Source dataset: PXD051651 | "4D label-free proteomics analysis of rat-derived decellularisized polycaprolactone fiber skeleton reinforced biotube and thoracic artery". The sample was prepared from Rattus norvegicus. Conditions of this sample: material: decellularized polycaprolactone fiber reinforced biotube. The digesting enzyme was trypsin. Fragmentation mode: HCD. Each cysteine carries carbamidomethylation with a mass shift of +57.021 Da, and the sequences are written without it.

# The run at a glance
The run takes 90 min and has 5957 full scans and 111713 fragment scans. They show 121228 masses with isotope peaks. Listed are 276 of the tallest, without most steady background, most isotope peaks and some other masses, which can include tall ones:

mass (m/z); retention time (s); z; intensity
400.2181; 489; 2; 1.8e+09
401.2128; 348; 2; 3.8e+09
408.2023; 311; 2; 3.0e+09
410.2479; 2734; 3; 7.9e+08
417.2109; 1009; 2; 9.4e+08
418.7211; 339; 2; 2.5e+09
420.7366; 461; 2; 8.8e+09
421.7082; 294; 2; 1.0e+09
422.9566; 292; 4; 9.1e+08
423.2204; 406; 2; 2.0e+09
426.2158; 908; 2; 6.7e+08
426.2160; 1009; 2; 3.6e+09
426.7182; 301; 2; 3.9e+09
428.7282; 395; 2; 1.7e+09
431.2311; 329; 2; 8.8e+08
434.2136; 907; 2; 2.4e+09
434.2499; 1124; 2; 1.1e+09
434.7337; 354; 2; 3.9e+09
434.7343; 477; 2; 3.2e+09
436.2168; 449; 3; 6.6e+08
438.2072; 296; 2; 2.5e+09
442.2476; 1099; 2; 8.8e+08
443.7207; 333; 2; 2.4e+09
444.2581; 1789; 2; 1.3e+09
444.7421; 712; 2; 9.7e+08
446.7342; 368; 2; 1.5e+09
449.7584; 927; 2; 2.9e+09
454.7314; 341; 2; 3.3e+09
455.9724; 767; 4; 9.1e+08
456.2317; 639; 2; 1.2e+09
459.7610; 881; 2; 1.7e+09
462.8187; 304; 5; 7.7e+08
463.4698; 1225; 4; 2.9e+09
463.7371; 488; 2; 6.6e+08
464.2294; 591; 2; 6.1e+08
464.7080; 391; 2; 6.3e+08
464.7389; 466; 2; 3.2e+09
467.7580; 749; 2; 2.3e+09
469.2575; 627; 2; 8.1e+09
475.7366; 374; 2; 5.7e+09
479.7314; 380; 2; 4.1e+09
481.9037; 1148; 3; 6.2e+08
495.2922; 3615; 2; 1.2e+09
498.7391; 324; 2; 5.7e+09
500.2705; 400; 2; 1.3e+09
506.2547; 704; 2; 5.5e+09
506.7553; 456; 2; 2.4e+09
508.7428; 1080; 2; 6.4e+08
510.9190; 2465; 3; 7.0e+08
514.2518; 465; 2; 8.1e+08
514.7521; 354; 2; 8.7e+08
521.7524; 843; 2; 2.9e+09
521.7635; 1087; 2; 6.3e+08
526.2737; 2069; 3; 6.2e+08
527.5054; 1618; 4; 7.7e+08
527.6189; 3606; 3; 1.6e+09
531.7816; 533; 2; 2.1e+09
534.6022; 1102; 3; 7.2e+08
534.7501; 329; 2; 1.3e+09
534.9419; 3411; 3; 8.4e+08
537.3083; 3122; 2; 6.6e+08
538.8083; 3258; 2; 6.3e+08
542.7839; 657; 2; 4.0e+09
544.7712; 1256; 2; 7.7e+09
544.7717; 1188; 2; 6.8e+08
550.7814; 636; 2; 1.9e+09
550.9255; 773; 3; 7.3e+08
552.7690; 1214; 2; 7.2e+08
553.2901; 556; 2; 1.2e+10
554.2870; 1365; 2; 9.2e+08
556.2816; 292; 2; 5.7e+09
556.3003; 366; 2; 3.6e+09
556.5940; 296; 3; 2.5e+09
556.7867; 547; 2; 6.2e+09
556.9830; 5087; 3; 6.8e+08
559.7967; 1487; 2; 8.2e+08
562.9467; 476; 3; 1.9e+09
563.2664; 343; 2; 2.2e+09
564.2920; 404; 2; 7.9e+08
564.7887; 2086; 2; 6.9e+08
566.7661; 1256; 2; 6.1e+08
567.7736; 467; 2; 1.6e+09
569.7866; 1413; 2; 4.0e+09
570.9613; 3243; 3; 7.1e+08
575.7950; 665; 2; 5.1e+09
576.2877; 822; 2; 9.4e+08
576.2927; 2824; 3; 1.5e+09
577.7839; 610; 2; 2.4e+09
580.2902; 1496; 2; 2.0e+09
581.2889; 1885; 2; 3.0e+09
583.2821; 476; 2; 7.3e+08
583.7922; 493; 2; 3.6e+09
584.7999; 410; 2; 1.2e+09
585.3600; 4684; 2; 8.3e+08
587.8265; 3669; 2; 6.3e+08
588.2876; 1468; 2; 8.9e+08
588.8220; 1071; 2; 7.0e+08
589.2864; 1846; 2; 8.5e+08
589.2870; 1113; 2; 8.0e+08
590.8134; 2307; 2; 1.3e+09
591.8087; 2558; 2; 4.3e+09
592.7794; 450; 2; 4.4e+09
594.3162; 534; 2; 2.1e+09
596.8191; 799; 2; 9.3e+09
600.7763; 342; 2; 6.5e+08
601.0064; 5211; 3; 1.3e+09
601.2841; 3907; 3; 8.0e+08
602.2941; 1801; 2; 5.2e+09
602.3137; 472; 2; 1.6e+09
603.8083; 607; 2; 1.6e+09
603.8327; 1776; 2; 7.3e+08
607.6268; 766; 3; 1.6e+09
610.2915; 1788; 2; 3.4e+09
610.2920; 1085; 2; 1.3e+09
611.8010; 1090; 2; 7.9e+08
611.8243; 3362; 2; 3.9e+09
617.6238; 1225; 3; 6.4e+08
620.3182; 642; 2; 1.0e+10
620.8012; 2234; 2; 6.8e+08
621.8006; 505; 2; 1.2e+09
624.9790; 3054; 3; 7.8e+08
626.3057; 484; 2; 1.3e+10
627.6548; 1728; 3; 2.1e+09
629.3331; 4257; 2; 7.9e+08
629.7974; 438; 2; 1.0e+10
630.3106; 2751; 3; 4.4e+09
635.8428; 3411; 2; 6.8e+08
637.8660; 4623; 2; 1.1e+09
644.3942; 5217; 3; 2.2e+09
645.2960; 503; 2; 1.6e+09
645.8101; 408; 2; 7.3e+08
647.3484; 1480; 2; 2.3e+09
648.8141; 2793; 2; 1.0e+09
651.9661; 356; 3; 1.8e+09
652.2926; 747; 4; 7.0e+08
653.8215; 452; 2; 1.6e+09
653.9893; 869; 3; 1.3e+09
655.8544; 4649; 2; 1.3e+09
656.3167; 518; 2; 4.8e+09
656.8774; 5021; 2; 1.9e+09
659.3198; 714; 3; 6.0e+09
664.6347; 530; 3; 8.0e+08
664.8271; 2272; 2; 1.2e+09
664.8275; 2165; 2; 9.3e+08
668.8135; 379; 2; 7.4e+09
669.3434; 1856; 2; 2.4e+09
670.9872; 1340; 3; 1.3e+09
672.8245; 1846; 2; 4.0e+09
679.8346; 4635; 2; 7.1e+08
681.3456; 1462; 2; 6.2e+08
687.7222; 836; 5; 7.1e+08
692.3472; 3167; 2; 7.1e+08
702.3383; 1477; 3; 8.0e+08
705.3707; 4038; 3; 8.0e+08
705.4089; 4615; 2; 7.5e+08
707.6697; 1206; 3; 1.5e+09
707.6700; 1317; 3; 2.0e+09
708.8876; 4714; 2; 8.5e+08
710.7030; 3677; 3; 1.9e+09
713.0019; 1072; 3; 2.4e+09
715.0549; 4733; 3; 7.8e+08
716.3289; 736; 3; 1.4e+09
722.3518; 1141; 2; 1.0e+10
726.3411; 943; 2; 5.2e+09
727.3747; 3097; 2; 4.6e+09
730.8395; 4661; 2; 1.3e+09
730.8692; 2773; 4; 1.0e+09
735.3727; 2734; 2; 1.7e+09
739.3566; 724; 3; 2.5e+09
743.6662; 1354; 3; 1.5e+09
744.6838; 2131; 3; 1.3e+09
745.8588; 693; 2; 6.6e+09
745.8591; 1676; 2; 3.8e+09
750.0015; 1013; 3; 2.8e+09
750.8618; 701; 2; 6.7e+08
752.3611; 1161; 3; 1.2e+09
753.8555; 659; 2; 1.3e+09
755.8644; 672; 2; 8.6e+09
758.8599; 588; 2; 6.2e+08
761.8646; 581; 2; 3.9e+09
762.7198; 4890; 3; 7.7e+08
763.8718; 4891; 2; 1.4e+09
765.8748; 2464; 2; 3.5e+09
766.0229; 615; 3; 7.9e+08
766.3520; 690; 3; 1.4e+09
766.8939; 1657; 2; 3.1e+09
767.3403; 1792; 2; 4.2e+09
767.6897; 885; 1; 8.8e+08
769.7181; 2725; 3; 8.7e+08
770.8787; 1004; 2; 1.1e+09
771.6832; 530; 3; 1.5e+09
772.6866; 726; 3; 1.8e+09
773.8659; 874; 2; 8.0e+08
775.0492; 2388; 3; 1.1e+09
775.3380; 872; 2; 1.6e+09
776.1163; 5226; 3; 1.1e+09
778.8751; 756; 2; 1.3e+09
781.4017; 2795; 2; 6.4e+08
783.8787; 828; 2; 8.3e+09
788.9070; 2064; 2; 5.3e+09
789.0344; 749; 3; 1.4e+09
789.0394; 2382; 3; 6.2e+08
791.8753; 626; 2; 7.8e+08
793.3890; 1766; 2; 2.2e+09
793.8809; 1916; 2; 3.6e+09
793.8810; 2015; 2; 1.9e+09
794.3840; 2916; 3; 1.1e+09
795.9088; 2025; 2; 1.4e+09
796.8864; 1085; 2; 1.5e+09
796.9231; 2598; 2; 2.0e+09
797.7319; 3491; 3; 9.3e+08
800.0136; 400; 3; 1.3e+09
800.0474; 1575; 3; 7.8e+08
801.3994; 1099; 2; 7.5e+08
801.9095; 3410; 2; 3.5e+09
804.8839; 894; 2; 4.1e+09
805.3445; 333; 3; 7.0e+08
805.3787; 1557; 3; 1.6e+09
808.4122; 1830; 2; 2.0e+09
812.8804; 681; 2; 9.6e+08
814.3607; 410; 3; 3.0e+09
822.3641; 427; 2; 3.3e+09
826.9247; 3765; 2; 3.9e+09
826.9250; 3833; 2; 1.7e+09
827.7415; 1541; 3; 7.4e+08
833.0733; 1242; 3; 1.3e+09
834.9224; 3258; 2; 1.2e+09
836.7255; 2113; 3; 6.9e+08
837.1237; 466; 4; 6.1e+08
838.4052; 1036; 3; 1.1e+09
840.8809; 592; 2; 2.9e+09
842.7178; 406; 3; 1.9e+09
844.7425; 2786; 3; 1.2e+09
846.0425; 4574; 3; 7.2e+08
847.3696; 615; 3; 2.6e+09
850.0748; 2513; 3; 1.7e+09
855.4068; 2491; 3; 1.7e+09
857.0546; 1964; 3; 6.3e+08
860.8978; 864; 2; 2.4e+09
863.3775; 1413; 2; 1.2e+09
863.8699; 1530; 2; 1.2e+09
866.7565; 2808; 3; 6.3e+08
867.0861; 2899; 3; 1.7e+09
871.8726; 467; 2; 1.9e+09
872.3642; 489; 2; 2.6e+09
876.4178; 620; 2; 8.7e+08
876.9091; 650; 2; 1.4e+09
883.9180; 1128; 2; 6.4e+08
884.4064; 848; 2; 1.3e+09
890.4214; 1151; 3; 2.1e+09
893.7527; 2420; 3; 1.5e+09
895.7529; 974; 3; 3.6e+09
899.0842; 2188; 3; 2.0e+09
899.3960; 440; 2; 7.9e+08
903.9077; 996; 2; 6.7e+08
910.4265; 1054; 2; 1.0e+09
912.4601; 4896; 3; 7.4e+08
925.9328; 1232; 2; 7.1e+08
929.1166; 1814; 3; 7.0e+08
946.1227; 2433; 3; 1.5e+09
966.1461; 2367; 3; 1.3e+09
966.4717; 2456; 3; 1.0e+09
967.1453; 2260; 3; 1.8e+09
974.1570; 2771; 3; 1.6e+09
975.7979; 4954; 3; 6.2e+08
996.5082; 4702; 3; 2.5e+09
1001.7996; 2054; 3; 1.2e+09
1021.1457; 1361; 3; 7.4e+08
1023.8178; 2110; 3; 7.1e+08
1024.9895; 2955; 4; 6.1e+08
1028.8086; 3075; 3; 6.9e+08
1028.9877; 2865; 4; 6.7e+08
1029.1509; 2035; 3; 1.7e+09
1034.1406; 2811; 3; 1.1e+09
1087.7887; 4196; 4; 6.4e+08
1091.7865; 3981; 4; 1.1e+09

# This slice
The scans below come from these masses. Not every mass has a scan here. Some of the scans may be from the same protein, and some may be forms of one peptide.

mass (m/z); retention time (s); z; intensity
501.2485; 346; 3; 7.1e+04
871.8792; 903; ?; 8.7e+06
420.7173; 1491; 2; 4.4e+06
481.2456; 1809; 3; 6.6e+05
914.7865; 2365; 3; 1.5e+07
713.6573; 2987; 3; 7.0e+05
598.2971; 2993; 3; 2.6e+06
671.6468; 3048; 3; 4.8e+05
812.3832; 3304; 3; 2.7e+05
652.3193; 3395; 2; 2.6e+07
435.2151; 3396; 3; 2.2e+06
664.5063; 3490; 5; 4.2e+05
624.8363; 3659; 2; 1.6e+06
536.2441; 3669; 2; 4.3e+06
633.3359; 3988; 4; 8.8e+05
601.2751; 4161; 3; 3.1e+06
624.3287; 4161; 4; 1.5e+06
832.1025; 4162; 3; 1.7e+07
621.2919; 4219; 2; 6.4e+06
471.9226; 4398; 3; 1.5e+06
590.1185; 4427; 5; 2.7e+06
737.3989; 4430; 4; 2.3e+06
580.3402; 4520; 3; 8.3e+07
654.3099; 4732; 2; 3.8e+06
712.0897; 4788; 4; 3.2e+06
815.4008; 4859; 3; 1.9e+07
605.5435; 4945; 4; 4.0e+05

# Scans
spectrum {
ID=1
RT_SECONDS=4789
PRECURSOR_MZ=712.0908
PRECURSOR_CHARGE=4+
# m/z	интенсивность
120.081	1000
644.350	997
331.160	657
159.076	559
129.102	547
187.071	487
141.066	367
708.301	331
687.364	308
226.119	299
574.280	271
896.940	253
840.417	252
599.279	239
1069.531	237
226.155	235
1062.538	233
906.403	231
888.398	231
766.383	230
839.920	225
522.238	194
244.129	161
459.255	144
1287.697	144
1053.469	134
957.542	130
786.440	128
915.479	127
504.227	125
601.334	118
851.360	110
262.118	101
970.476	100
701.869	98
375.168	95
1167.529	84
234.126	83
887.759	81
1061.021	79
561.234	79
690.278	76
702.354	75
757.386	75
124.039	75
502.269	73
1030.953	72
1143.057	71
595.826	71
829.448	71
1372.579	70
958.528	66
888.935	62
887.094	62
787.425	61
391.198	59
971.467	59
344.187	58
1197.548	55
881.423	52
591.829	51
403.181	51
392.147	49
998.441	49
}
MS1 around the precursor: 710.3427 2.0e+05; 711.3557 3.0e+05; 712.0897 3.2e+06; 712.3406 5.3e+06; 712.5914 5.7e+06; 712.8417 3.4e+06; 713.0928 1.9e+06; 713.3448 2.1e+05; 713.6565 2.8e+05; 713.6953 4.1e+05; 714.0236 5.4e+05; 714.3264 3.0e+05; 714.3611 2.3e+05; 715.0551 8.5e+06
What it could be:
- GEMDKFPTFNFEDPKFEVLDKPQS (confidence 0.99)
Source protein: ATP synthase peripheral stalk subunit F6, mitochondrial (Atp5pf, P21571)
Identified fragments: {"y3": 331.160, "y4": 459.255, "y5": 574.280, "y6": 687.364, "y6(2+)": 344.187, "y7": 786.440, "y8": 915.479, "y9": 1062.538, "y10(2+)": 595.826, "y11": 1287.697, "y11(2+)": 644.350, "y12(2+)": 701.869, "y13(2+)": 766.383, "y14(2+)": 839.920, "y15(2+)": 896.940, "y16(2+)": 970.476, "y18(2+)": 1069.531, "y19(2+)": 1143.057, "y22(3+)": 887.094, "b2": 187.071, "b5": 561.234, "b6": 708.301, "b7(2+)": 403.181, "b8": 906.403, "b9": 1053.469, "y13-H2O(2+)": 757.386, "y18-NH3(2+)": 1061.021, "b8-H2O": 888.398, "a2": 159.076, "internal PQ": 226.119, "internal PK": 226.155, "internal FN-CO": 234.126, "internal DK": 244.129, "internal FN": 262.118, "internal MDK": 375.168, "internal DKF": 391.198, "internal FED": 392.147, "internal PKFE": 502.269, "internal MDKF": 522.238, "internal PKFEV": 601.334, "immonium F": 120.081, "y14(2+) 13C": 840.417}

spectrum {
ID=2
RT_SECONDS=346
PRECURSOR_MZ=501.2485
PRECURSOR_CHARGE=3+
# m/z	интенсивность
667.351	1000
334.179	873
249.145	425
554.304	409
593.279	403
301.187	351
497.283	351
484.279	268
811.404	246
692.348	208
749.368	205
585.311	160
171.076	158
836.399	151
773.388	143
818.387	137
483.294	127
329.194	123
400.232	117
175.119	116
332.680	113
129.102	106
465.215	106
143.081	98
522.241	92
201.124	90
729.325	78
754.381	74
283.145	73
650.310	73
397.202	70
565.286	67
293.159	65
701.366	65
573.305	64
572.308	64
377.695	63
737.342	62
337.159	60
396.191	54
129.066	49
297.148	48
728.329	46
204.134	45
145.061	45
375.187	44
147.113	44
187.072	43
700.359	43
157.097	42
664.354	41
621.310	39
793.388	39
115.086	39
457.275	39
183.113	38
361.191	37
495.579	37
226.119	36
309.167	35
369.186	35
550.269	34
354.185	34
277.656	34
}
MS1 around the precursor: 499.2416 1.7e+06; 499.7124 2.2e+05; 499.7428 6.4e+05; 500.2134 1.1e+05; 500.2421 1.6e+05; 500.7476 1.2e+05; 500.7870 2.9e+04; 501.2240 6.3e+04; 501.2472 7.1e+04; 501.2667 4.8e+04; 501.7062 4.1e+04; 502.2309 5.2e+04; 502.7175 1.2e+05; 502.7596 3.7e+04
What it could be: no peptide assigned

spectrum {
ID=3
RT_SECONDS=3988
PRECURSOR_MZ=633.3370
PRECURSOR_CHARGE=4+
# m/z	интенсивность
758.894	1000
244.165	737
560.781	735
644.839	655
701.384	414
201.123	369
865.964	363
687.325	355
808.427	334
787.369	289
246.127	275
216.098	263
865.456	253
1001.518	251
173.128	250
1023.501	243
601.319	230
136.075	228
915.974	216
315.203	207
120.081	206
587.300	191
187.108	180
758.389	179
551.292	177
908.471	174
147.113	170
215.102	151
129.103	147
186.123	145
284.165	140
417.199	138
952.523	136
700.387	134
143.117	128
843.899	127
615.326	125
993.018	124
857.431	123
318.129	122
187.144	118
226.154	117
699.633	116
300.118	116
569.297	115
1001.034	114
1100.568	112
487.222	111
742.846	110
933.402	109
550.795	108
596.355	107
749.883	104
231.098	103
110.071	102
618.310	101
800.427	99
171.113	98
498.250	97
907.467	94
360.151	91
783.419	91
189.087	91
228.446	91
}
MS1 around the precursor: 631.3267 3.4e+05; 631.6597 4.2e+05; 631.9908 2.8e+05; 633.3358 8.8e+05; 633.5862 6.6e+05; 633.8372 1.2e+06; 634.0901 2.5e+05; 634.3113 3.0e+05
What it could be:
- ISTEVGITNVDLSTVDKDQSIAPK (confidence 0.99)
Source protein: Dolichyl-diphosphooligosaccharide--protein glycosyltransferase subunit 2 (Rpn2, P25235)
Identified fragments: {"y1": 147.113, "y2": 244.165, "y3": 315.203, "y9": 1001.518, "y10(2+)": 550.795, "y11(2+)": 601.319, "y12(2+)": 644.839, "y13(2+)": 701.384, "y14(2+)": 758.894, "y15(2+)": 808.427, "y16(2+)": 865.456, "y17(2+)": 915.974, "y19(2+)": 1001.034, "b2": 201.123, "b6": 587.300, "b7": 700.387, "y1-H2O": 129.103, "y2-H2O": 226.154, "y14-H2O(2+)": 749.883, "y17-NH3(2+)": 907.467, "b6-H2O": 569.297, "b8-H2O": 783.419, "a2": 173.128, "internal GI-CO": 143.117, "internal GI": 171.113, "internal VD-CO": 187.108, "internal ST": 189.087, "internal VD": 215.102, "internal TN": 216.098, "internal TE": 231.098, "internal STE-H2O": 300.118, "internal STE": 318.129, "internal STEV": 417.199, "y16(2+) 13C": 865.964}

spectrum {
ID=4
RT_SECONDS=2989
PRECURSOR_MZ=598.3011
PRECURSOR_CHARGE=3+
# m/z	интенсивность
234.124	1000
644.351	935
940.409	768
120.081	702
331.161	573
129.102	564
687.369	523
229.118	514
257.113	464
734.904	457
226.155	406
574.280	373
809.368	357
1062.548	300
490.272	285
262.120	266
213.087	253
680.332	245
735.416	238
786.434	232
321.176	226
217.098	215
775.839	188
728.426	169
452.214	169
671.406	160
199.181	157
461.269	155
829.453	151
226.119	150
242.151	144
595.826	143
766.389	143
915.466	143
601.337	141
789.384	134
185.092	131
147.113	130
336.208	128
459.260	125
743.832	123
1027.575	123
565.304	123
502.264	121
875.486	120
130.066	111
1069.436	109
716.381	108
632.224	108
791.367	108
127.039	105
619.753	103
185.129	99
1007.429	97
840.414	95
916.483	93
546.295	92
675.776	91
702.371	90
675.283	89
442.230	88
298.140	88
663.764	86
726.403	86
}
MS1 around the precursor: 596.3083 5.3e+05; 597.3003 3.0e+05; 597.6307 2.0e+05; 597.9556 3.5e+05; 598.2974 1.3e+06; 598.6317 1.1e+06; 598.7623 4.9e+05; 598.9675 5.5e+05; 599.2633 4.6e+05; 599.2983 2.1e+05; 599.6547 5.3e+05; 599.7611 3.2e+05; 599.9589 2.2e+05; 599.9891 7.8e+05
Relative to scan 1, the neutral mass is about 1052.45 Da lighter. The peaks in common include scan 1's y5, y6, y7, y8, y9, y10(2+), y11(2+) and y13(2+).
What it could be:
- NFEDPKFEVLDKPQS (confidence 0.90)
Source protein: ATP synthase peripheral stalk subunit F6, mitochondrial (Atp5pf, P21571)
Identified fragments: {"y3": 331.161, "y4": 459.260, "y5": 574.280, "y6": 687.369, "y7": 786.434, "y8": 915.466, "y9": 1062.548, "y10(2+)": 595.826, "y11(2+)": 644.351, "y13(2+)": 766.389, "b2": 262.120, "b8": 1007.429, "y4-NH3": 442.230, "a2": 234.124, "internal PKFE": 502.264, "internal PKFEV": 601.337, "immonium F": 120.081}

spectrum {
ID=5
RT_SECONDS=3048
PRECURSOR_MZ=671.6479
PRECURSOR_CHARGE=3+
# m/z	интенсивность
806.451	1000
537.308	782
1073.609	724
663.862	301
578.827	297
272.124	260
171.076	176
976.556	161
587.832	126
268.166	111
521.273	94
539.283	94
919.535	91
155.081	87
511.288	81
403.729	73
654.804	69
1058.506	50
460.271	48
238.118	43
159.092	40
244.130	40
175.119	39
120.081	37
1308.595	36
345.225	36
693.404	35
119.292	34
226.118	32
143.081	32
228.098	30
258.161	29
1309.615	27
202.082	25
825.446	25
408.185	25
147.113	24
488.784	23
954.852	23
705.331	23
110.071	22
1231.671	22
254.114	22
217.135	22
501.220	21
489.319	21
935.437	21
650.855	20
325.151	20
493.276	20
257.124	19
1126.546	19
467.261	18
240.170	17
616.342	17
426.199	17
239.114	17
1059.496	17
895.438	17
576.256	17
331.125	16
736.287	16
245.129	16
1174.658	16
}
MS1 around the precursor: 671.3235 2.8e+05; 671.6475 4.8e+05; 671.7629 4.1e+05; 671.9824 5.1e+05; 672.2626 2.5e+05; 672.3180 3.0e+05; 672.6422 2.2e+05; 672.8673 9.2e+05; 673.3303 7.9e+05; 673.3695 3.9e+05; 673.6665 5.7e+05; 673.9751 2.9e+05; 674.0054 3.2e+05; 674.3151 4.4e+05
What it could be: no peptide assigned

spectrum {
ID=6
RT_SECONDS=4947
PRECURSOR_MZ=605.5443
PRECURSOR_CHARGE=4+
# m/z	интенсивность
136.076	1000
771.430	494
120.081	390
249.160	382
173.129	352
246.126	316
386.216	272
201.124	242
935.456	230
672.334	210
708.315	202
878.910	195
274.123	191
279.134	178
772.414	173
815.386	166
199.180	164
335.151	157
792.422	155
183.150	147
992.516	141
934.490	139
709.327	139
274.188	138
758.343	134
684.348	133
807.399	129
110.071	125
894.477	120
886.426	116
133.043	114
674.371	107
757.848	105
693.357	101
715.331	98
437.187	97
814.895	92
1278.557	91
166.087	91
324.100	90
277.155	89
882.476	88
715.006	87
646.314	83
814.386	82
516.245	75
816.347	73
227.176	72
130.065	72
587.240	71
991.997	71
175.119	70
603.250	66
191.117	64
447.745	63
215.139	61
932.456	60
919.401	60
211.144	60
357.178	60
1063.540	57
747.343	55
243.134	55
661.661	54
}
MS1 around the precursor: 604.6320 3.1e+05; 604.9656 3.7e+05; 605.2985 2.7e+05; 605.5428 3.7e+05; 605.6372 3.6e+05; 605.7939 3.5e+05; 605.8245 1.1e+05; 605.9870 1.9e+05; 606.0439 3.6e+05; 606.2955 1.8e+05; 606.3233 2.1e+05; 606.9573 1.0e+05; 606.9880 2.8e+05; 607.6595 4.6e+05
What it could be:
- LYCLIEIVHSDLFTQHDCR (confidence 0.99)
Source protein: Dedicator of cyto-kinesis 1 (Dock1, A0ABK0LYE1)
Identified fragments: {"y1": 175.119, "y2": 335.151, "y4": 587.240, "y6": 816.347, "y10": 1278.557, "y11(2+)": 708.315, "y12(2+)": 757.848, "y13(2+)": 814.386, "y14(2+)": 878.910, "y15(2+)": 935.456, "y16(2+)": 991.997, "y16(3+)": 661.661, "y17(3+)": 715.006, "b2": 277.155, "b3": 437.187, "b11(2+)": 672.334, "a2": 249.160, "immonium H": 110.071, "immonium F": 120.081, "immonium C(cam)": 133.043, "immonium Y": 136.076, "y12(2+) 13C": 758.343, "y13(2+) 13C": 814.895}

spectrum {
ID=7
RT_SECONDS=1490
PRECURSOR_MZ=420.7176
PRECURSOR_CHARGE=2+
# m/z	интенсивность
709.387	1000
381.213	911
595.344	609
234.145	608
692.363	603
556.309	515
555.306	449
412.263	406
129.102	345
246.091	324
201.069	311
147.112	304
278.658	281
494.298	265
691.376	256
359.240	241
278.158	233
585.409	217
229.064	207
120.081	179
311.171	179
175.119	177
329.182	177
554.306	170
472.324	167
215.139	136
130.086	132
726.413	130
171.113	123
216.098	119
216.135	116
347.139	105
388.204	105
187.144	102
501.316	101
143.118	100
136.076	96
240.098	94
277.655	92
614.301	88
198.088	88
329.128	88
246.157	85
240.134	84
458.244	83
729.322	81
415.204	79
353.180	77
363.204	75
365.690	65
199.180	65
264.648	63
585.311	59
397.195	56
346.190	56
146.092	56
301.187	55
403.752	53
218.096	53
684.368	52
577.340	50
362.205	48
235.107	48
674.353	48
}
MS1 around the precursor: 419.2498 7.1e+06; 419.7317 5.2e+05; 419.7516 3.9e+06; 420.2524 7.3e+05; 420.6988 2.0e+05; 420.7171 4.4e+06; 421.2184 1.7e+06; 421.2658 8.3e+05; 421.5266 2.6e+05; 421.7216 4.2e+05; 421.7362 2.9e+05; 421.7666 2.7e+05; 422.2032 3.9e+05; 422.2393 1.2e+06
What it could be:
- MNTIFSK (confidence 0.99)
Source protein: Dolichyl-diphosphooligosaccharide--protein glycosyltransferase subunit 2 (Rpn2, P25235)
Identified fragments: {"y1": 147.112, "y2": 234.145, "y3": 381.213, "y4": 494.298, "y5": 595.344, "y6": 709.387, "b2": 246.091, "b3": 347.139, "y1-H2O": 129.102, "y1-NH3": 130.086, "y2-H2O": 216.135, "y3-H2O": 363.204, "y5-H2O": 577.340, "y6-H2O": 691.376, "y6-NH3": 692.363, "y6-H2O(2+)": 346.190, "b2-NH3": 229.064, "b3-H2O": 329.128, "a2": 218.096, "internal TI-CO": 187.144, "internal NT-H2O": 198.088, "internal TI": 215.139, "internal NT": 216.098, "internal FS": 235.107, "internal NTI-H2O": 311.171, "internal NTI": 329.182, "internal TIF": 362.205, "immonium F": 120.081}

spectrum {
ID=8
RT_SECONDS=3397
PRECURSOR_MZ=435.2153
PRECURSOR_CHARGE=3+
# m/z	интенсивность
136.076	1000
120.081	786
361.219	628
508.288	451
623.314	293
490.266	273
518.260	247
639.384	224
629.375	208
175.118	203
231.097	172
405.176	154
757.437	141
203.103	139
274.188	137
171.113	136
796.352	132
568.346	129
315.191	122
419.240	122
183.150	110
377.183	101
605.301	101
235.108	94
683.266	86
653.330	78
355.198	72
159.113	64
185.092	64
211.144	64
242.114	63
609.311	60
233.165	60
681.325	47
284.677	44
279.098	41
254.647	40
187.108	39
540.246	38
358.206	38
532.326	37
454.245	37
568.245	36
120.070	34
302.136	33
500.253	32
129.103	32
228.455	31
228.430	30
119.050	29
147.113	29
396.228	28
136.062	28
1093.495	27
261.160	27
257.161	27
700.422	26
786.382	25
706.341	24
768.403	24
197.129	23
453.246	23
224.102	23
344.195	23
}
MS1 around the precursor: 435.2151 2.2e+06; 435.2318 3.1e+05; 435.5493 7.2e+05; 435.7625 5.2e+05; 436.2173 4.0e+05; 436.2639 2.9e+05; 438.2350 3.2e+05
What it could be:
- LPSGYYDFSVR (confidence 0.99)
Source protein: Dolichyl-diphosphooligosaccharide--protein glycosyltransferase subunit 2 (Rpn2, P25235)
Identified fragments: {"y1": 175.118, "y2": 274.188, "y3": 361.219, "y4": 508.288, "y4(2+)": 254.647, "y5": 623.314, "y6": 786.382, "y9": 1093.495, "b2": 211.144, "b4": 355.198, "b5": 518.260, "b6": 681.325, "b7": 796.352, "y2-NH3": 257.161, "y3-NH3": 344.195, "y5-H2O": 605.301, "b5-H2O": 500.253, "a2": 183.150, "a5": 490.266, "a6": 653.330, "internal SV-CO": 159.113, "internal PS": 185.092, "internal SV": 187.108, "internal PSG-H2O": 224.102, "internal FS": 235.108, "internal PSG": 242.114, "internal YD": 279.098, "internal PSGY": 405.176, "internal PSGYYD": 683.266, "immonium F": 120.081, "immonium Y": 136.076}

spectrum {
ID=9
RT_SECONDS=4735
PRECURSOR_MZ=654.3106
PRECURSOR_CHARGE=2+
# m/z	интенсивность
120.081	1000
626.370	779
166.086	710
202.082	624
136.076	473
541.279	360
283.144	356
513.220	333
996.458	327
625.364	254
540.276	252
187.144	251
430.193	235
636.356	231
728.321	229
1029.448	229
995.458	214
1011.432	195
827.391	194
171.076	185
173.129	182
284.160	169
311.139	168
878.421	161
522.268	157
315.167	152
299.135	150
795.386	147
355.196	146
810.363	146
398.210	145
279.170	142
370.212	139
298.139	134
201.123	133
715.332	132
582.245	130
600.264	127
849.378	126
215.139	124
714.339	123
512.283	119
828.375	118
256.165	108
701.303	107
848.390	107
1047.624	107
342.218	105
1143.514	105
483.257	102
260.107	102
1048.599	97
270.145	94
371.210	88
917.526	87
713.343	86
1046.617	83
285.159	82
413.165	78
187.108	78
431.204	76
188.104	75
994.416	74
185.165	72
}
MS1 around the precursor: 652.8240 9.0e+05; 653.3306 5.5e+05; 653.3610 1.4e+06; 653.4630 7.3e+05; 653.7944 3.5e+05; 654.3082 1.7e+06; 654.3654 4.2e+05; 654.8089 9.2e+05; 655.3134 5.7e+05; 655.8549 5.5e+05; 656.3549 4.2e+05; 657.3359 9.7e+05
What it could be:
- SNLDPSNVDSLF (confidence 0.99)
Source protein: Dolichyl-diphosphooligosaccharide--protein glycosyltransferase subunit 2 (Rpn2, P25235)
Identified fragments: {"y1": 166.086, "y2": 279.170, "y8": 878.421, "b2": 202.082, "b3": 315.167, "b4": 430.193, "b7": 728.321, "b8": 827.391, "b10": 1029.448, "b3-NH3": 298.139, "b4-NH3": 413.165, "b8-NH3": 810.363, "b10-H2O": 1011.432, "internal PSN": 299.135, "internal PSNVDS": 600.264, "immonium F": 120.081}

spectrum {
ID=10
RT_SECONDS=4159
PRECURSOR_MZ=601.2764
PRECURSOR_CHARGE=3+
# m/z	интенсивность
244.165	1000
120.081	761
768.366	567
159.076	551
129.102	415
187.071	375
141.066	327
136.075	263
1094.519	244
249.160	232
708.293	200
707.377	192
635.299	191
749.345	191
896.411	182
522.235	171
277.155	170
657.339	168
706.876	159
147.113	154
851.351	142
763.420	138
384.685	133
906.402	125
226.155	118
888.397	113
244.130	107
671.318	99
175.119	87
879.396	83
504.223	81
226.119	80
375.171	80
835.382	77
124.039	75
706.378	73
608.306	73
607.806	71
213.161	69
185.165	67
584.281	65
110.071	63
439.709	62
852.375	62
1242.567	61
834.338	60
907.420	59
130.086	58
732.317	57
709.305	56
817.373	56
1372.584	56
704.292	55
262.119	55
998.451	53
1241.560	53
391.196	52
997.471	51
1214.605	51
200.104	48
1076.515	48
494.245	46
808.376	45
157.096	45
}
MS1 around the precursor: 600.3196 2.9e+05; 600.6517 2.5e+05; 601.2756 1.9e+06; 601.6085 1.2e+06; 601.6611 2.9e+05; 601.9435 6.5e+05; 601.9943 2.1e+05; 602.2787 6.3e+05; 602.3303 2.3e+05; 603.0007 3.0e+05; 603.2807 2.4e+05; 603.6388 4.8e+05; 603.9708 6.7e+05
Compared with scan 1, this peptide measures about 1043.53 Da lighter. Shared peaks include scan 1's b2, b6 and b8. Moved by the same mass, divided by the ion's charge: that scan's y11 to 244.165 (y2 here), y15(2+) to 375.171 (y6(2+) here).
What it could be:
- GEMDKFPTFNFEDPK (confidence 0.99)
Source protein: ATP synthase peripheral stalk subunit F6, mitochondrial (Atp5pf, P21571)
Identified fragments: {"y1": 147.113, "y2": 244.165, "y5": 635.299, "y6": 749.345, "y6(2+)": 375.171, "y7": 896.411, "y8": 997.471, "y9": 1094.519, "y10": 1241.560, "y13(2+)": 808.376, "b2": 187.071, "b6": 708.293, "b8": 906.402, "y1-H2O": 129.102, "y1-NH3": 130.086, "y2-H2O": 226.155, "y6-NH3": 732.317, "y7-NH3": 879.396, "y7-H2O(2+)": 439.709, "y9-H2O": 1076.515, "b8-H2O": 888.397, "a2": 159.076, "internal DK": 244.130, "internal FN": 262.119, "internal DKF": 391.196, "internal MDKF": 522.235, "immonium F": 120.081, "y10 13C": 1242.567}

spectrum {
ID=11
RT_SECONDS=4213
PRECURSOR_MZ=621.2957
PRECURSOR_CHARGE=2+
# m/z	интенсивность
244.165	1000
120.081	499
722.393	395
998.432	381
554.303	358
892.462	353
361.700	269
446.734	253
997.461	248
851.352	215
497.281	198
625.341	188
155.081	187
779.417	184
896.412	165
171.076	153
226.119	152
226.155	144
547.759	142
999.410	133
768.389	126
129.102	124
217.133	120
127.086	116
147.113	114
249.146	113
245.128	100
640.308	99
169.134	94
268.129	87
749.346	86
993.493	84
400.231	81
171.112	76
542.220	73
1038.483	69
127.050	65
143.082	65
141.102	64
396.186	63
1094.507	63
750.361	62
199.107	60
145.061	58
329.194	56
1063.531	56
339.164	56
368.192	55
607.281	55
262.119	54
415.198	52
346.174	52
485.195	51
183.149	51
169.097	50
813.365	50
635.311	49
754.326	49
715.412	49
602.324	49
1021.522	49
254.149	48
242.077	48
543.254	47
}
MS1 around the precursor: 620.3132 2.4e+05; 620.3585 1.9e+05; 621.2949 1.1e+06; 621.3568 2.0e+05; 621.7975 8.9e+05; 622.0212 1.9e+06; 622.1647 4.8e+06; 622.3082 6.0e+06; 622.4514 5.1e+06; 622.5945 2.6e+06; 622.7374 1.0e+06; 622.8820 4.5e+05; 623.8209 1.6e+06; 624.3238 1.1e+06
Compared with scan 10, this peptide measures about 560.23 Da lighter. The peaks in common include scan 10's y1, y2, y5, y6, y7, y8 and y9. Moved by the same mass: scan 10's b8 to 346.174 (b3 here).
What it could be:
- FPTFNFEDPK (confidence 0.99)
Source protein: ATP synthase peripheral stalk subunit F6, mitochondrial (Atp5pf, P21571)
Identified fragments: {"y1": 147.113, "y2": 244.165, "y5": 635.311, "y6": 749.346, "y7": 896.412, "y8": 997.461, "y9": 1094.507, "y9(2+)": 547.759, "b2": 245.128, "b3": 346.174, "b5": 607.281, "b8": 998.432, "y1-H2O": 129.102, "y2-H2O": 226.155, "a2": 217.133, "immonium F": 120.081}

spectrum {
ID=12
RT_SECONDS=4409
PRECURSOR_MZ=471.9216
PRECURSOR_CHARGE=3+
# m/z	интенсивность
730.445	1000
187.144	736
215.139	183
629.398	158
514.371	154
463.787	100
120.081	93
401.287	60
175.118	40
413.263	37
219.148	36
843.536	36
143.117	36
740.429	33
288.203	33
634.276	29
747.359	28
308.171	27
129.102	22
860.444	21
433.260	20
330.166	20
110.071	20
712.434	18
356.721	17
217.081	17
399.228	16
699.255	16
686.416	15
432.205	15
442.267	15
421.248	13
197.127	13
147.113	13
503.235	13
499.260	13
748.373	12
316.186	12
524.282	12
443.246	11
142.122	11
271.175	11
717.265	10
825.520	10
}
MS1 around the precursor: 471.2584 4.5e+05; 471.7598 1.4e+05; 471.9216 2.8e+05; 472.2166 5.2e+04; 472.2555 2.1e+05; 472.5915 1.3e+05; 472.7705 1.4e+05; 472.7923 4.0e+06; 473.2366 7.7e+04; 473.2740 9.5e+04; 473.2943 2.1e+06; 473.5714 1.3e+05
What it could be:
- FVLGHLLMAPCR (confidence 0.90)
Source protein: Active breakpoint cluster region-related protein (Abr, A0A8I6A3Q6)
Identified fragments: {"y1": 175.118, "y3": 432.205, "y4": 503.235, "y5": 634.276, "y6": 747.359, "y7": 860.444, "y8(2+)": 499.260, "a2": 219.148, "immonium H": 110.071, "immonium F": 120.081}
Likely interfering peptide: TLTDLLLR, charge 2, m/z 472.79; its peaks: b2 215.139, y2 288.203, b3 316.186, y3 401.287, y4 514.371, y5 629.398, y6 730.445

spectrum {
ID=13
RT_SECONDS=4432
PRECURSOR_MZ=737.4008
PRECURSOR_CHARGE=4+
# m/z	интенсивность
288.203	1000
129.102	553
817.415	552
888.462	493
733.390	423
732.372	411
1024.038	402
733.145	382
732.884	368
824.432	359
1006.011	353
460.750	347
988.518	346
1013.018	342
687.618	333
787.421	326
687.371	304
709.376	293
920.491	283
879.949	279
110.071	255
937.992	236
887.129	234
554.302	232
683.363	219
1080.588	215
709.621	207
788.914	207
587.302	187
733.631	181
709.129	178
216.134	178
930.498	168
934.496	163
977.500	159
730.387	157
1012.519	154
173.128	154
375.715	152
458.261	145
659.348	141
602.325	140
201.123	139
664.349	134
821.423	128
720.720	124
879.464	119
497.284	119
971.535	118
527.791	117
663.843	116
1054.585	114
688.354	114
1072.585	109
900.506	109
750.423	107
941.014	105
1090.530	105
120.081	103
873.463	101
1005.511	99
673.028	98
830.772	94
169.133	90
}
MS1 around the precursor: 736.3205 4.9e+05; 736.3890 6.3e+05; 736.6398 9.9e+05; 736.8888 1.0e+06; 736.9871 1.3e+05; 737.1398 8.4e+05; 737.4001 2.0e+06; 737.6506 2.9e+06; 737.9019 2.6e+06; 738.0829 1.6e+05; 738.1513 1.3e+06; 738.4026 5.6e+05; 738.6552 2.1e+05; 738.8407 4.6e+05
What it could be:
- LSKEETVLATVQALHTASHLSQQADLR (confidence 0.90)
Source protein: Dolichyl-diphosphooligosaccharide--protein glycosyltransferase subunit 2 (Rpn2, P25235)
Identified fragments: {"y2": 288.203, "y5": 602.325, "y6": 730.387, "y7": 817.415, "y8": 930.498, "y12(2+)": 663.843, "y13(2+)": 732.372, "y14(2+)": 788.914, "y15(2+)": 824.432, "y16(2+)": 888.462, "y17(2+)": 937.992, "y18(2+)": 988.518, "y18(3+)": 659.348, "y19(2+)": 1024.038, "y20(2+)": 1080.588, "y20(3+)": 720.720, "y24(3+)": 873.463, "y25(4+)": 687.371, "y26(4+)": 709.129, "b2": 201.123, "b4": 458.261, "b5": 587.302, "b6": 688.354, "b7": 787.421, "b8": 900.506, "b9": 971.535, "b10": 1072.585, "b19(3+)": 673.028, "b25(3+)": 887.129, "y16-H2O(2+)": 879.464, "y16-NH3(2+)": 879.949, "b10-H2O": 1054.585, "b10-H2O(2+)": 527.791, "a2": 173.128, "p-NH3(4+)": 733.145, "internal SK": 216.134, "immonium H": 110.071, "y12(2+) 13C": 664.349, "y25(4+) 13C": 687.618, "y26(4+) 13C": 709.376, "y26(4+) 13C2": 709.621, "p-NH3(4+) 13C": 733.390}

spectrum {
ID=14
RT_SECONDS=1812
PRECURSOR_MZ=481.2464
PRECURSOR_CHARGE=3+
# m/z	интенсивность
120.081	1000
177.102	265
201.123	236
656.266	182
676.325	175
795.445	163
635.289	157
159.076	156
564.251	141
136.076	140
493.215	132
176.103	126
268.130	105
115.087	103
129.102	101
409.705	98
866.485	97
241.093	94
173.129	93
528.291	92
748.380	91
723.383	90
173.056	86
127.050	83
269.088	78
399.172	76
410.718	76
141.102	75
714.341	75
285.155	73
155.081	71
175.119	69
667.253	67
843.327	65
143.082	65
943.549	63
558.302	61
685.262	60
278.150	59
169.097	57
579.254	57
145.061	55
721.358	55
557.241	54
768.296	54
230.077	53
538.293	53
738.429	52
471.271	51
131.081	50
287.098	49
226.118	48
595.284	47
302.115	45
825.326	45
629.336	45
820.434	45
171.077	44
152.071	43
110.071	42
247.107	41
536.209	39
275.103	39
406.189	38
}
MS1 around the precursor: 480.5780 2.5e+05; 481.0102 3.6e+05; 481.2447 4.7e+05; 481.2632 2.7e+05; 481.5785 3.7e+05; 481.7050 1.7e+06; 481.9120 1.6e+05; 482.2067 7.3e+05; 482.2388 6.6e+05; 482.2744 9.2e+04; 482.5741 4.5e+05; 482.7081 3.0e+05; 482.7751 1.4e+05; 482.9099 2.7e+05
What it could be:
- DLGAHTVLAASCAR (confidence 0.99)
Source protein: Protein THEM6 (Them6, Q5XIE1)
Identified fragments: {"y1": 175.119, "y3": 406.189, "y4": 493.215, "y5": 564.251, "y6": 635.289, "y7": 748.380, "b6": 595.284, "b3-H2O": 268.130, "a2": 201.123, "immonium H": 110.071}

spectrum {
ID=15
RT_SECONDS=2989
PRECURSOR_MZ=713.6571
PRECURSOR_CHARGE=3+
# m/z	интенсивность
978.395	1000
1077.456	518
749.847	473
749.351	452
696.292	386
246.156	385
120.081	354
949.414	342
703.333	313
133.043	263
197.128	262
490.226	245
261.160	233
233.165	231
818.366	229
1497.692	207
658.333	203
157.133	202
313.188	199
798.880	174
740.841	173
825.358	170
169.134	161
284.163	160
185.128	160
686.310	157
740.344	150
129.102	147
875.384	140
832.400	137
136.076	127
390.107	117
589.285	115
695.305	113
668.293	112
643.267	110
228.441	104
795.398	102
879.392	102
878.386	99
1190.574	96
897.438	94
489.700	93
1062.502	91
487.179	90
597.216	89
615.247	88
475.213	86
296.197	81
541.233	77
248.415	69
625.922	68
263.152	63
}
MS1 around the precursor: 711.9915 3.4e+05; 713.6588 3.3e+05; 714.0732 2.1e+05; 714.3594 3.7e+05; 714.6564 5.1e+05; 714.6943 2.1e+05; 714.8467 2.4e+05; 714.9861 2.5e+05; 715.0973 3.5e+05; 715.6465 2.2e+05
What it could be:
- ALQYACGNALVCDNVEDAR (confidence 0.99)
Source protein: Structural maintenance of chromosomes protein 1A (Smc1a, Q9Z1M9)
Identified fragments: {"y2": 246.156, "y4": 490.226, "y6": 703.333, "y7": 818.366, "y8": 978.395, "y8(2+)": 489.700, "y9": 1077.456, "b2": 185.128, "b3": 313.188, "b8": 878.386, "b9": 949.414, "b10": 1062.502, "y6-NH3": 686.310, "a2": 157.133, "internal CDN": 390.107, "immonium C(cam)": 133.043, "immonium Y": 136.076, "b8 13C": 879.392}

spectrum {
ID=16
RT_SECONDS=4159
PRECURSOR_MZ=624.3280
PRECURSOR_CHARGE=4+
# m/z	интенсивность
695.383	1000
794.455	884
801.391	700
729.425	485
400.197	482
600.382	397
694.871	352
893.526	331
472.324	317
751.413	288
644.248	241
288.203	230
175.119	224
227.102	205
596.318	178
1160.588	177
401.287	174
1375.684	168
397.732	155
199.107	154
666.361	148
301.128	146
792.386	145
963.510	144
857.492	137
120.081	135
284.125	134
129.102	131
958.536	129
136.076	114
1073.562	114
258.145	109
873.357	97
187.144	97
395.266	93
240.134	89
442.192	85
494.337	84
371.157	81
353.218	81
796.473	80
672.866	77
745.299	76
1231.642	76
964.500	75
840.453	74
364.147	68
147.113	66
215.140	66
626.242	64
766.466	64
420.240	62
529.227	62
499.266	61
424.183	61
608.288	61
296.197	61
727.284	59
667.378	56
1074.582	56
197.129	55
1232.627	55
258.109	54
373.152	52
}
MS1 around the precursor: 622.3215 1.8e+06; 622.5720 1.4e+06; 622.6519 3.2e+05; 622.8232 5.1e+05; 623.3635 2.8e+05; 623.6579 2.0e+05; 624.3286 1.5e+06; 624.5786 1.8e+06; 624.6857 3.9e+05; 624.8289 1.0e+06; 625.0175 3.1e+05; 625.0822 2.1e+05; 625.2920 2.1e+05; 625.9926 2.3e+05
What it could be:
- YHVPVVVVPEGSASDTQEQAILR (confidence 0.99)
Source protein: Dolichyl-diphosphooligosaccharide--protein glycosyltransferase subunit 2 (Rpn2, P25235)
Identified fragments: {"y1": 175.119, "y2": 288.203, "y3": 401.287, "y4": 472.324, "y5": 600.382, "y6": 729.425, "y7": 857.492, "y8": 958.536, "y9": 1073.562, "y10": 1160.588, "y13": 1375.684, "y15(2+)": 801.391, "b2": 301.128, "b3": 400.197, "b5": 596.318, "b6": 695.383, "b7": 794.455, "b7(2+)": 397.732, "b8": 893.526, "y7-NH3": 840.453, "y7-H2O(2+)": 420.240, "y15-H2O(2+)": 792.386, "internal VP": 197.129, "internal PE-CO": 199.107, "internal PE": 227.102, "internal QE": 258.109, "internal PEG": 284.125, "internal VPV": 296.197, "internal PEGS": 371.157, "internal VPVV": 395.266, "internal PEGSA": 442.192, "internal PVVVV": 494.337, "internal PEGSAS": 529.227, "immonium Y": 136.076}

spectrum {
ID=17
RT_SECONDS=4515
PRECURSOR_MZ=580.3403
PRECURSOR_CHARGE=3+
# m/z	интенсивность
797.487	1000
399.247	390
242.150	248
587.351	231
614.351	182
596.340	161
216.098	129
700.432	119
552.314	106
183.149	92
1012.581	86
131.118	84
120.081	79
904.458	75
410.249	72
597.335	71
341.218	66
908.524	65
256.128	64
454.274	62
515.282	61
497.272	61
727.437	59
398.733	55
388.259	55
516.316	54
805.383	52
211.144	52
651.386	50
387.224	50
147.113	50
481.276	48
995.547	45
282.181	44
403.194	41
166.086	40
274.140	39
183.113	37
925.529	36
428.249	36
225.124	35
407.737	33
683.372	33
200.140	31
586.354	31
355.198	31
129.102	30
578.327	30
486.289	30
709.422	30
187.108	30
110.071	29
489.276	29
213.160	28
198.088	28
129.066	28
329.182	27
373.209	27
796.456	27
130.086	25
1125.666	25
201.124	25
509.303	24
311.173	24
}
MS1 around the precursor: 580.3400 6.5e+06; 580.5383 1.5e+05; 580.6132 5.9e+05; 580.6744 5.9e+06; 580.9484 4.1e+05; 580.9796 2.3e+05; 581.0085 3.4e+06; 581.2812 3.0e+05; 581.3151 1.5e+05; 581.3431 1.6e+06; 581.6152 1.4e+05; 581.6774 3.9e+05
What it could be:
- LQVSSVLSQPLAQAAVK (confidence 0.99)
Source protein: Dolichyl-diphosphooligosaccharide--protein glycosyltransferase subunit 2 (Rpn2, P25235)
Identified fragments: {"y1": 147.113, "y4": 388.259, "y5": 516.316, "y6": 587.351, "y7": 700.432, "y8": 797.487, "y8(2+)": 399.247, "y10": 1012.581, "y11": 1125.666, "b2": 242.150, "b3": 341.218, "b4": 428.249, "b5": 515.282, "b6": 614.351, "b7": 727.437, "y1-H2O": 129.102, "y1-NH3": 130.086, "y9-NH3": 908.524, "y10-NH3": 995.547, "b2-NH3": 225.124, "b5-H2O": 497.272, "b6-H2O": 596.340, "b7-H2O": 709.422, "b8-H2O": 796.456, "a6": 586.354, "internal LS-H2O": 183.113, "internal PL-CO": 183.149, "internal VS": 187.108, "internal SQ-H2O": 198.088, "internal LS": 201.124, "internal PL": 211.144, "internal VL": 213.160, "internal SQ": 216.098, "internal VSS-H2O": 256.128, "internal VSS": 274.140, "internal PLA": 282.181, "internal LSQ-H2O": 311.173, "internal LSQ": 329.182, "internal VSSV": 373.209, "internal SSVL": 387.224, "internal PLAQA": 481.276, "internal PLAQAA": 552.314}

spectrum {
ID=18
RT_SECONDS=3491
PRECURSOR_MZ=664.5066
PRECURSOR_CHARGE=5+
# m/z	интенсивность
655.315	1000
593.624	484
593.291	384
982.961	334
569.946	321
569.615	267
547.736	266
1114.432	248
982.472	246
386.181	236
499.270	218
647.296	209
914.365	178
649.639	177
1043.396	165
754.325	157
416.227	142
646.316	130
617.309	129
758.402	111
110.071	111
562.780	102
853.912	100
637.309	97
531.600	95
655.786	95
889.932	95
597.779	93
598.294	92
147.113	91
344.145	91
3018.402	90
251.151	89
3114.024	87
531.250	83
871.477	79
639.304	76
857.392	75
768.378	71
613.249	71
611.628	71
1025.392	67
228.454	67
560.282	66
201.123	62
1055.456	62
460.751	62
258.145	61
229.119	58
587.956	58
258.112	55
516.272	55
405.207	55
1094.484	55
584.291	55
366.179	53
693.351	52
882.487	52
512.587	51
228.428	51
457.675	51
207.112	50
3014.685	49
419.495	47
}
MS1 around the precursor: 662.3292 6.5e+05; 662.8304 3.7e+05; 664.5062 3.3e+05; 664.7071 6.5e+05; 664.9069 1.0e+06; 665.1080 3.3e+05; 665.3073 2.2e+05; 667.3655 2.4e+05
What it could be:
- HIDIHPENTHILDGNAADLQAECDSFEEK (confidence 0.99)
Source protein: Glucosamine-6-phosphate isomerase (Gnpda1, A0A8I6AB87)
Identified fragments: {"y1": 147.113, "y5": 639.304, "y6": 754.325, "y7": 914.365, "y7(2+)": 457.675, "y8": 1043.396, "y9": 1114.432, "b2": 251.151, "b3": 366.179, "b10(2+)": 597.779, "b13(2+)": 768.378, "b13(3+)": 512.587, "b14(3+)": 531.600, "b15(2+)": 853.912, "b15(3+)": 569.615, "b16(3+)": 593.291, "b18(2+)": 982.472, "b18(3+)": 655.315, "y2-H2O": 258.145, "y8-H2O": 1025.392, "y10-NH3(2+)": 613.249, "internal ID-CO": 201.123, "internal ID": 229.119, "immonium H": 110.071, "b15(3+) 13C": 569.946, "b16(3+) 13C": 593.624}

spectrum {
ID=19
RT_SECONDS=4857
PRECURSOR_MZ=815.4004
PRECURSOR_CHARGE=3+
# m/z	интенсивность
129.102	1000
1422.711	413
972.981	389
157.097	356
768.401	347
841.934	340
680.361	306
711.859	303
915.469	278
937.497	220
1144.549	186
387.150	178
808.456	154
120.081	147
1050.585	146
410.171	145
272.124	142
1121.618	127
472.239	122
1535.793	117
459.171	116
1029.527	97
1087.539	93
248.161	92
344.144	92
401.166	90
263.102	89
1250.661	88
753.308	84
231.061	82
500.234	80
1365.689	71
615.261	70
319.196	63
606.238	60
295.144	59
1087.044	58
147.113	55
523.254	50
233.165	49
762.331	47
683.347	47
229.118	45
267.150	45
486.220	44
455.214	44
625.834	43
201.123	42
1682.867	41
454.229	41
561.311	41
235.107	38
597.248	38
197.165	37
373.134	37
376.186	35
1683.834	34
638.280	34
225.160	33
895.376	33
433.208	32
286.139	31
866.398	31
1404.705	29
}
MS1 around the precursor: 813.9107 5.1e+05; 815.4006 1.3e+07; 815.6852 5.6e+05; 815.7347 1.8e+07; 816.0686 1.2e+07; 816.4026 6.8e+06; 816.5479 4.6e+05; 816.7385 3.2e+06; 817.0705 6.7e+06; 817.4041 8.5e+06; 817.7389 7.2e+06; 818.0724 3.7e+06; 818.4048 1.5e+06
What it could be:
- GVDDLDFFIGDEAIEKPTYATK (confidence 0.99)
Source protein: Actin-related protein 3 (Actr3, Q4V7C7)
Identified fragments: {"y1": 147.113, "y2": 248.161, "y3": 319.196, "y6": 680.361, "y7": 808.456, "y8": 937.497, "y9": 1050.585, "y10": 1121.618, "y10(2+)": 561.311, "y11": 1250.661, "y11(2+)": 625.834, "y12": 1365.689, "y12(2+)": 683.347, "y13": 1422.711, "y13(2+)": 711.859, "y14": 1535.793, "y14(2+)": 768.401, "y15": 1682.867, "y15(2+)": 841.934, "y16(2+)": 915.469, "y17(2+)": 972.981, "y18(2+)": 1029.527, "y19(2+)": 1087.044, "y20(2+)": 1144.549, "b2": 157.097, "b3": 272.124, "b4": 387.150, "b5": 500.234, "b6": 615.261, "b7": 762.331, "y13-H2O": 1404.705, "b6-H2O": 597.248, "a2": 129.102, "a5": 472.239, "internal DL-CO": 201.123, "internal DL": 229.118, "internal DD": 231.061, "internal YA": 235.107, "internal DF": 263.102, "internal FF-CO": 267.150, "internal IGD": 286.139, "internal FF": 295.144, "internal DDL": 344.144, "internal GDEA": 373.134, "internal LDF": 376.186, "internal DFF": 410.171, "internal FIGD": 433.208, "internal DDLD": 459.171, "internal LDFF": 523.254, "immonium F": 120.081, "y19(2+) 13C": 1087.539}

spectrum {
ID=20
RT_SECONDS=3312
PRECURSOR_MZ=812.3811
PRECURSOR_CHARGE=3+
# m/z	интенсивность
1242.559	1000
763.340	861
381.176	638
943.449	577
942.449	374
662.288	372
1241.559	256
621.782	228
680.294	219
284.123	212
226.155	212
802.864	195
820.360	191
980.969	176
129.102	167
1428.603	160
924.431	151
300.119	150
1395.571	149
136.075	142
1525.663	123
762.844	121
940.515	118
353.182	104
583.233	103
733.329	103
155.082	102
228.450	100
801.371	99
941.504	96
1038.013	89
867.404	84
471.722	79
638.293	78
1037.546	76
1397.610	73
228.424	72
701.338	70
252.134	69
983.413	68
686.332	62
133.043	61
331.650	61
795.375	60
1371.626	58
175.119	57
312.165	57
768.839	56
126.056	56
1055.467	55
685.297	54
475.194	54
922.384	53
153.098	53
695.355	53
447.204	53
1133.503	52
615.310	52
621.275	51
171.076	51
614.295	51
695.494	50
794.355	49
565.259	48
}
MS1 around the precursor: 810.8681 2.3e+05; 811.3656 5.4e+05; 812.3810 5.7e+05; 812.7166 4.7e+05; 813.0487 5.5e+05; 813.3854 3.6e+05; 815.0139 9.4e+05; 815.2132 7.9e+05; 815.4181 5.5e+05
What it could be:
- GGSCLLNIPKPDEAYSAPSCGNK (confidence 0.90)
Source protein: ADAM metallopeptidase domain 9 (Adam9, A0ABK0LPS1)
Identified fragments: {"y6": 662.288, "y6(2+)": 331.650, "y7": 733.329, "y8": 820.360, "y9": 983.413, "y13": 1395.571, "y16(2+)": 867.404, "y17(2+)": 924.431, "y18(2+)": 980.969, "b5": 475.194, "y1-H2O": 129.102, "b7-NH3": 685.297, "immonium C(cam)": 133.043, "immonium Y": 136.075}

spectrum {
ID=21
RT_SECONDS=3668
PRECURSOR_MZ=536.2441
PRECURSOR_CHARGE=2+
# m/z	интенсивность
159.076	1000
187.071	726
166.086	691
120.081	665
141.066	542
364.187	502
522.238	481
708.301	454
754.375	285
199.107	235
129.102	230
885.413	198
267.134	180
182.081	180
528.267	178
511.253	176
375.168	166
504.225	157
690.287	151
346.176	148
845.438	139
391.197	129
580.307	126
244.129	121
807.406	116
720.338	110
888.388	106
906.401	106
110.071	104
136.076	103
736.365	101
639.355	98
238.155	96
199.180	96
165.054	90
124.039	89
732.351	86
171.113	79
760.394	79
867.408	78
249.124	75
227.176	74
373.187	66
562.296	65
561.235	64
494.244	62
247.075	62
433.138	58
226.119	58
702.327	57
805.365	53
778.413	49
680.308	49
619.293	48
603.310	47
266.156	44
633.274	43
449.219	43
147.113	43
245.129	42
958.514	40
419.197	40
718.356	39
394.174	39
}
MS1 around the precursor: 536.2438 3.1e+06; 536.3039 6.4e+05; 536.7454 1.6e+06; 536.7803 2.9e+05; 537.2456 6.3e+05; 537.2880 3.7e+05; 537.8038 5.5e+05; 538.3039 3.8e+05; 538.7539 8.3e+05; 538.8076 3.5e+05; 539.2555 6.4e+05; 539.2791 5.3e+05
Compared with scan 10, the neutral mass is about 730.33 Da lighter. The peaks in common include scan 10's b2, b6 and b8. Shifted by that mass: that scan's y8 to 267.134 (y2 here), y9 to 364.187 (y3 here).
What it could be:
- GEMDKFPTF (confidence 0.99)
Source protein: ATP synthase peripheral stalk subunit F6, mitochondrial (Atp5pf, P21571)
Identified fragments: {"y1": 166.086, "y2": 267.134, "y3": 364.187, "y4": 511.253, "y5": 639.355, "y6": 754.375, "y7": 885.413, "b2": 187.071, "b4": 433.138, "b5": 561.235, "b6": 708.301, "b8": 906.401, "y2-H2O": 249.124, "y3-H2O": 346.176, "y6-H2O": 736.365, "y7-H2O": 867.408, "b6-H2O": 690.287, "b7-H2O(2+)": 394.174, "b8-H2O": 888.388, "a2": 159.076, "a6": 680.308, "internal PT-CO": 171.113, "internal PT": 199.107, "internal DK": 244.129, "internal FP": 245.129, "internal MD": 247.075, "internal MDK": 375.168, "internal DKF": 391.197, "internal MDKF": 522.238, "immonium F": 120.081}

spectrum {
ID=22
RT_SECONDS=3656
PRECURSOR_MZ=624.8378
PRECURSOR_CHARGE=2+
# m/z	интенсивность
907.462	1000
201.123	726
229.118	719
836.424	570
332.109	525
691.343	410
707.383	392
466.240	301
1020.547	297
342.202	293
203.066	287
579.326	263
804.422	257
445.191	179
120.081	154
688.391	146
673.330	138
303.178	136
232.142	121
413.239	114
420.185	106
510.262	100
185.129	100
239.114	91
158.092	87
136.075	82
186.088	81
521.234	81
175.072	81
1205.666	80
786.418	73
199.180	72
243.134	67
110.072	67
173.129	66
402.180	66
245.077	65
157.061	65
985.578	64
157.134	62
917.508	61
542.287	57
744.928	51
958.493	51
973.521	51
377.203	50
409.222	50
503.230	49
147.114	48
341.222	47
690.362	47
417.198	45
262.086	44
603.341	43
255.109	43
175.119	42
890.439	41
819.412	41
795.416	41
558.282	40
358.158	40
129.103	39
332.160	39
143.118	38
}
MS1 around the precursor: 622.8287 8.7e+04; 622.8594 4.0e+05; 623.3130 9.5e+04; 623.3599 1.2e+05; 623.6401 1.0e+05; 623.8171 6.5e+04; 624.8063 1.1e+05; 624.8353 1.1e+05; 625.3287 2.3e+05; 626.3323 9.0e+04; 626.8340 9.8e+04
What it could be:
- DLLAEQLYAGR (confidence 0.90)
Source protein: Protein THEM6 (Them6, Q5XIE1)
Identified fragments: {"y1": 175.119, "y2": 232.142, "y3": 303.178, "y4": 466.240, "y5": 579.326, "y6": 707.383, "y7": 836.424, "y8": 907.462, "y9": 1020.547, "b2": 229.118, "b3": 342.202, "b4": 413.239, "b5": 542.287, "y1-NH3": 158.092, "y6-NH3": 690.362, "y8-NH3": 890.439, "a2": 201.123, "internal LA-CO": 157.134, "internal LA": 185.129, "immonium Y": 136.075}

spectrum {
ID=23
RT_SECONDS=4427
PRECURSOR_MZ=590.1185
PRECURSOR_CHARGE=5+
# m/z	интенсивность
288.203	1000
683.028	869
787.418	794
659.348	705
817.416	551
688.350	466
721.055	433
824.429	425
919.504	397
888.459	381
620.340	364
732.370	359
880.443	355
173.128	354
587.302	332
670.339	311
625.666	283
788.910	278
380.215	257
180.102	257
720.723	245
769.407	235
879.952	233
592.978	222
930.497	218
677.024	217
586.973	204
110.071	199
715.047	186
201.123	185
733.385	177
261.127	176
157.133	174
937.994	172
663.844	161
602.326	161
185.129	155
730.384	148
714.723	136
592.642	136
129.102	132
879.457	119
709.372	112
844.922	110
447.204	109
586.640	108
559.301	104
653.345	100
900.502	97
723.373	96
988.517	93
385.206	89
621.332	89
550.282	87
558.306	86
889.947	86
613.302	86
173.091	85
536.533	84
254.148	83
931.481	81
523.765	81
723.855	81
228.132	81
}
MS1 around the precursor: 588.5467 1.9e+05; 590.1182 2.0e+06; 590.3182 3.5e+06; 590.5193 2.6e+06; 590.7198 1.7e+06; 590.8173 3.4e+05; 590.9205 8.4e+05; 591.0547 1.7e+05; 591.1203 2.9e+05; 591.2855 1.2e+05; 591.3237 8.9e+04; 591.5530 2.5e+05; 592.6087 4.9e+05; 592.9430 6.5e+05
Same neutral mass as scan 13, in a different charge state and at about the same time. Recurring here: scan 13's y13(2+), y14(2+), y15(2+), y16(2+), y17(2+), y18(2+), y18(3+) and y20(3+).
What it could be:
- LSKEETVLATVQALHTASHLSQQADLR (confidence 0.99)
Source protein: Dolichyl-diphosphooligosaccharide--protein glycosyltransferase subunit 2 (Rpn2, P25235)
Identified fragments: {"y2": 288.203, "y5": 602.326, "y6": 730.384, "y7": 817.416, "y8": 930.497, "y12(2+)": 663.844, "y13(2+)": 732.370, "y14(2+)": 788.910, "y15(2+)": 824.429, "y16(2+)": 888.459, "y16(3+)": 592.642, "y17(2+)": 937.994, "y17(3+)": 625.666, "y18(2+)": 988.517, "y18(3+)": 659.348, "y19(3+)": 683.028, "y20(3+)": 720.723, "b2": 201.123, "b5": 587.302, "b6": 688.350, "b7": 787.418, "b8": 900.502, "y13-NH3(2+)": 723.855, "y16-H2O(2+)": 879.457, "y16-NH3(2+)": 879.952, "b6-H2O": 670.339, "b7-H2O": 769.407, "b7-H2O(2+)": 385.206, "a2": 173.128, "internal LA-CO": 157.133, "internal AT": 173.091, "internal LA": 185.129, "internal VQ": 228.132, "immonium H": 110.071, "y16(3+) 13C": 592.978, "y20(3+) 13C": 721.055}

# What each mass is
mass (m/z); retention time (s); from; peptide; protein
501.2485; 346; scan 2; no label; -
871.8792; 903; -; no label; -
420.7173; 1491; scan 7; MNTIFSK; Rpn2
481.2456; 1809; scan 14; DLGAHTVLAASCAR; Them6
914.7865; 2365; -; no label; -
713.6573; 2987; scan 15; ALQYACGNALVCDNVEDAR; Smc1a
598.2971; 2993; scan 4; NFEDPKFEVLDKPQS; Atp5pf
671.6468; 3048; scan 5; no label; -
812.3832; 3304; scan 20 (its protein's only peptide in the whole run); GGSCLLNIPKPDEAYSAPSCGNK; Adam9 (rests on one peptide)
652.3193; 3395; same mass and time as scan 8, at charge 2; LPSGYYDFSVR; Rpn2
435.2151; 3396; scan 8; LPSGYYDFSVR; Rpn2
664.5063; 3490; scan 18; HIDIHPENTHILDGNAADLQAECDSFEEK; Gnpda1
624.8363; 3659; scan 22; DLLAEQLYAGR; Them6
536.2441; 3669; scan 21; GEMDKFPTF; Atp5pf
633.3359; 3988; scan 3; ISTEVGITNVDLSTVDKDQSIAPK; Rpn2
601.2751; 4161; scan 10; GEMDKFPTFNFEDPK; Atp5pf
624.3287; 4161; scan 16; YHVPVVVVPEGSASDTQEQAILR; Rpn2
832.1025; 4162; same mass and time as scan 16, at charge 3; YHVPVVVVPEGSASDTQEQAILR; Rpn2
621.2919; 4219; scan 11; FPTFNFEDPK; Atp5pf
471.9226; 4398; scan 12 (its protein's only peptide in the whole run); FVLGHLLMAPCR; Abr (rests on one peptide)
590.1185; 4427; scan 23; LSKEETVLATVQALHTASHLSQQADLR; Rpn2
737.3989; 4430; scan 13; LSKEETVLATVQALHTASHLSQQADLR; Rpn2
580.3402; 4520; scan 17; LQVSSVLSQPLAQAAVK; Rpn2
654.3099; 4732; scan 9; SNLDPSNVDSLF; Rpn2
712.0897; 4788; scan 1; GEMDKFPTFNFEDPKFEVLDKPQS; Atp5pf
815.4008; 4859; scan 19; GVDDLDFFIGDEAIEKPTYATK; Actr3
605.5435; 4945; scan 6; LYCLIEIVHSDLFTQHDCR; Dock1

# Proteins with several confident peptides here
- Scans 1, 4, 10, 11 and 21: 5 peptides of ATP synthase peripheral stalk subunit F6, mitochondrial (Atp5pf, P21571). These scans cover residues 85-108 of its 108 residues.
- Scans 3, 7, 8, 9, 13, 16, 17 and 23: 7 peptides of Dolichyl-diphosphooligosaccharide--protein glycosyltransferase subunit 2 (Rpn2, P25235). These scans cover residues 77-88, 152-178, 237-243, 267-306, 341-351 and 369-392 of its 631 residues.
- Scans 14 and 22: 2 peptides of Protein THEM6 (Them6, Q5XIE1). These scans cover residues 43-53 and 93-106 of its 207 residues.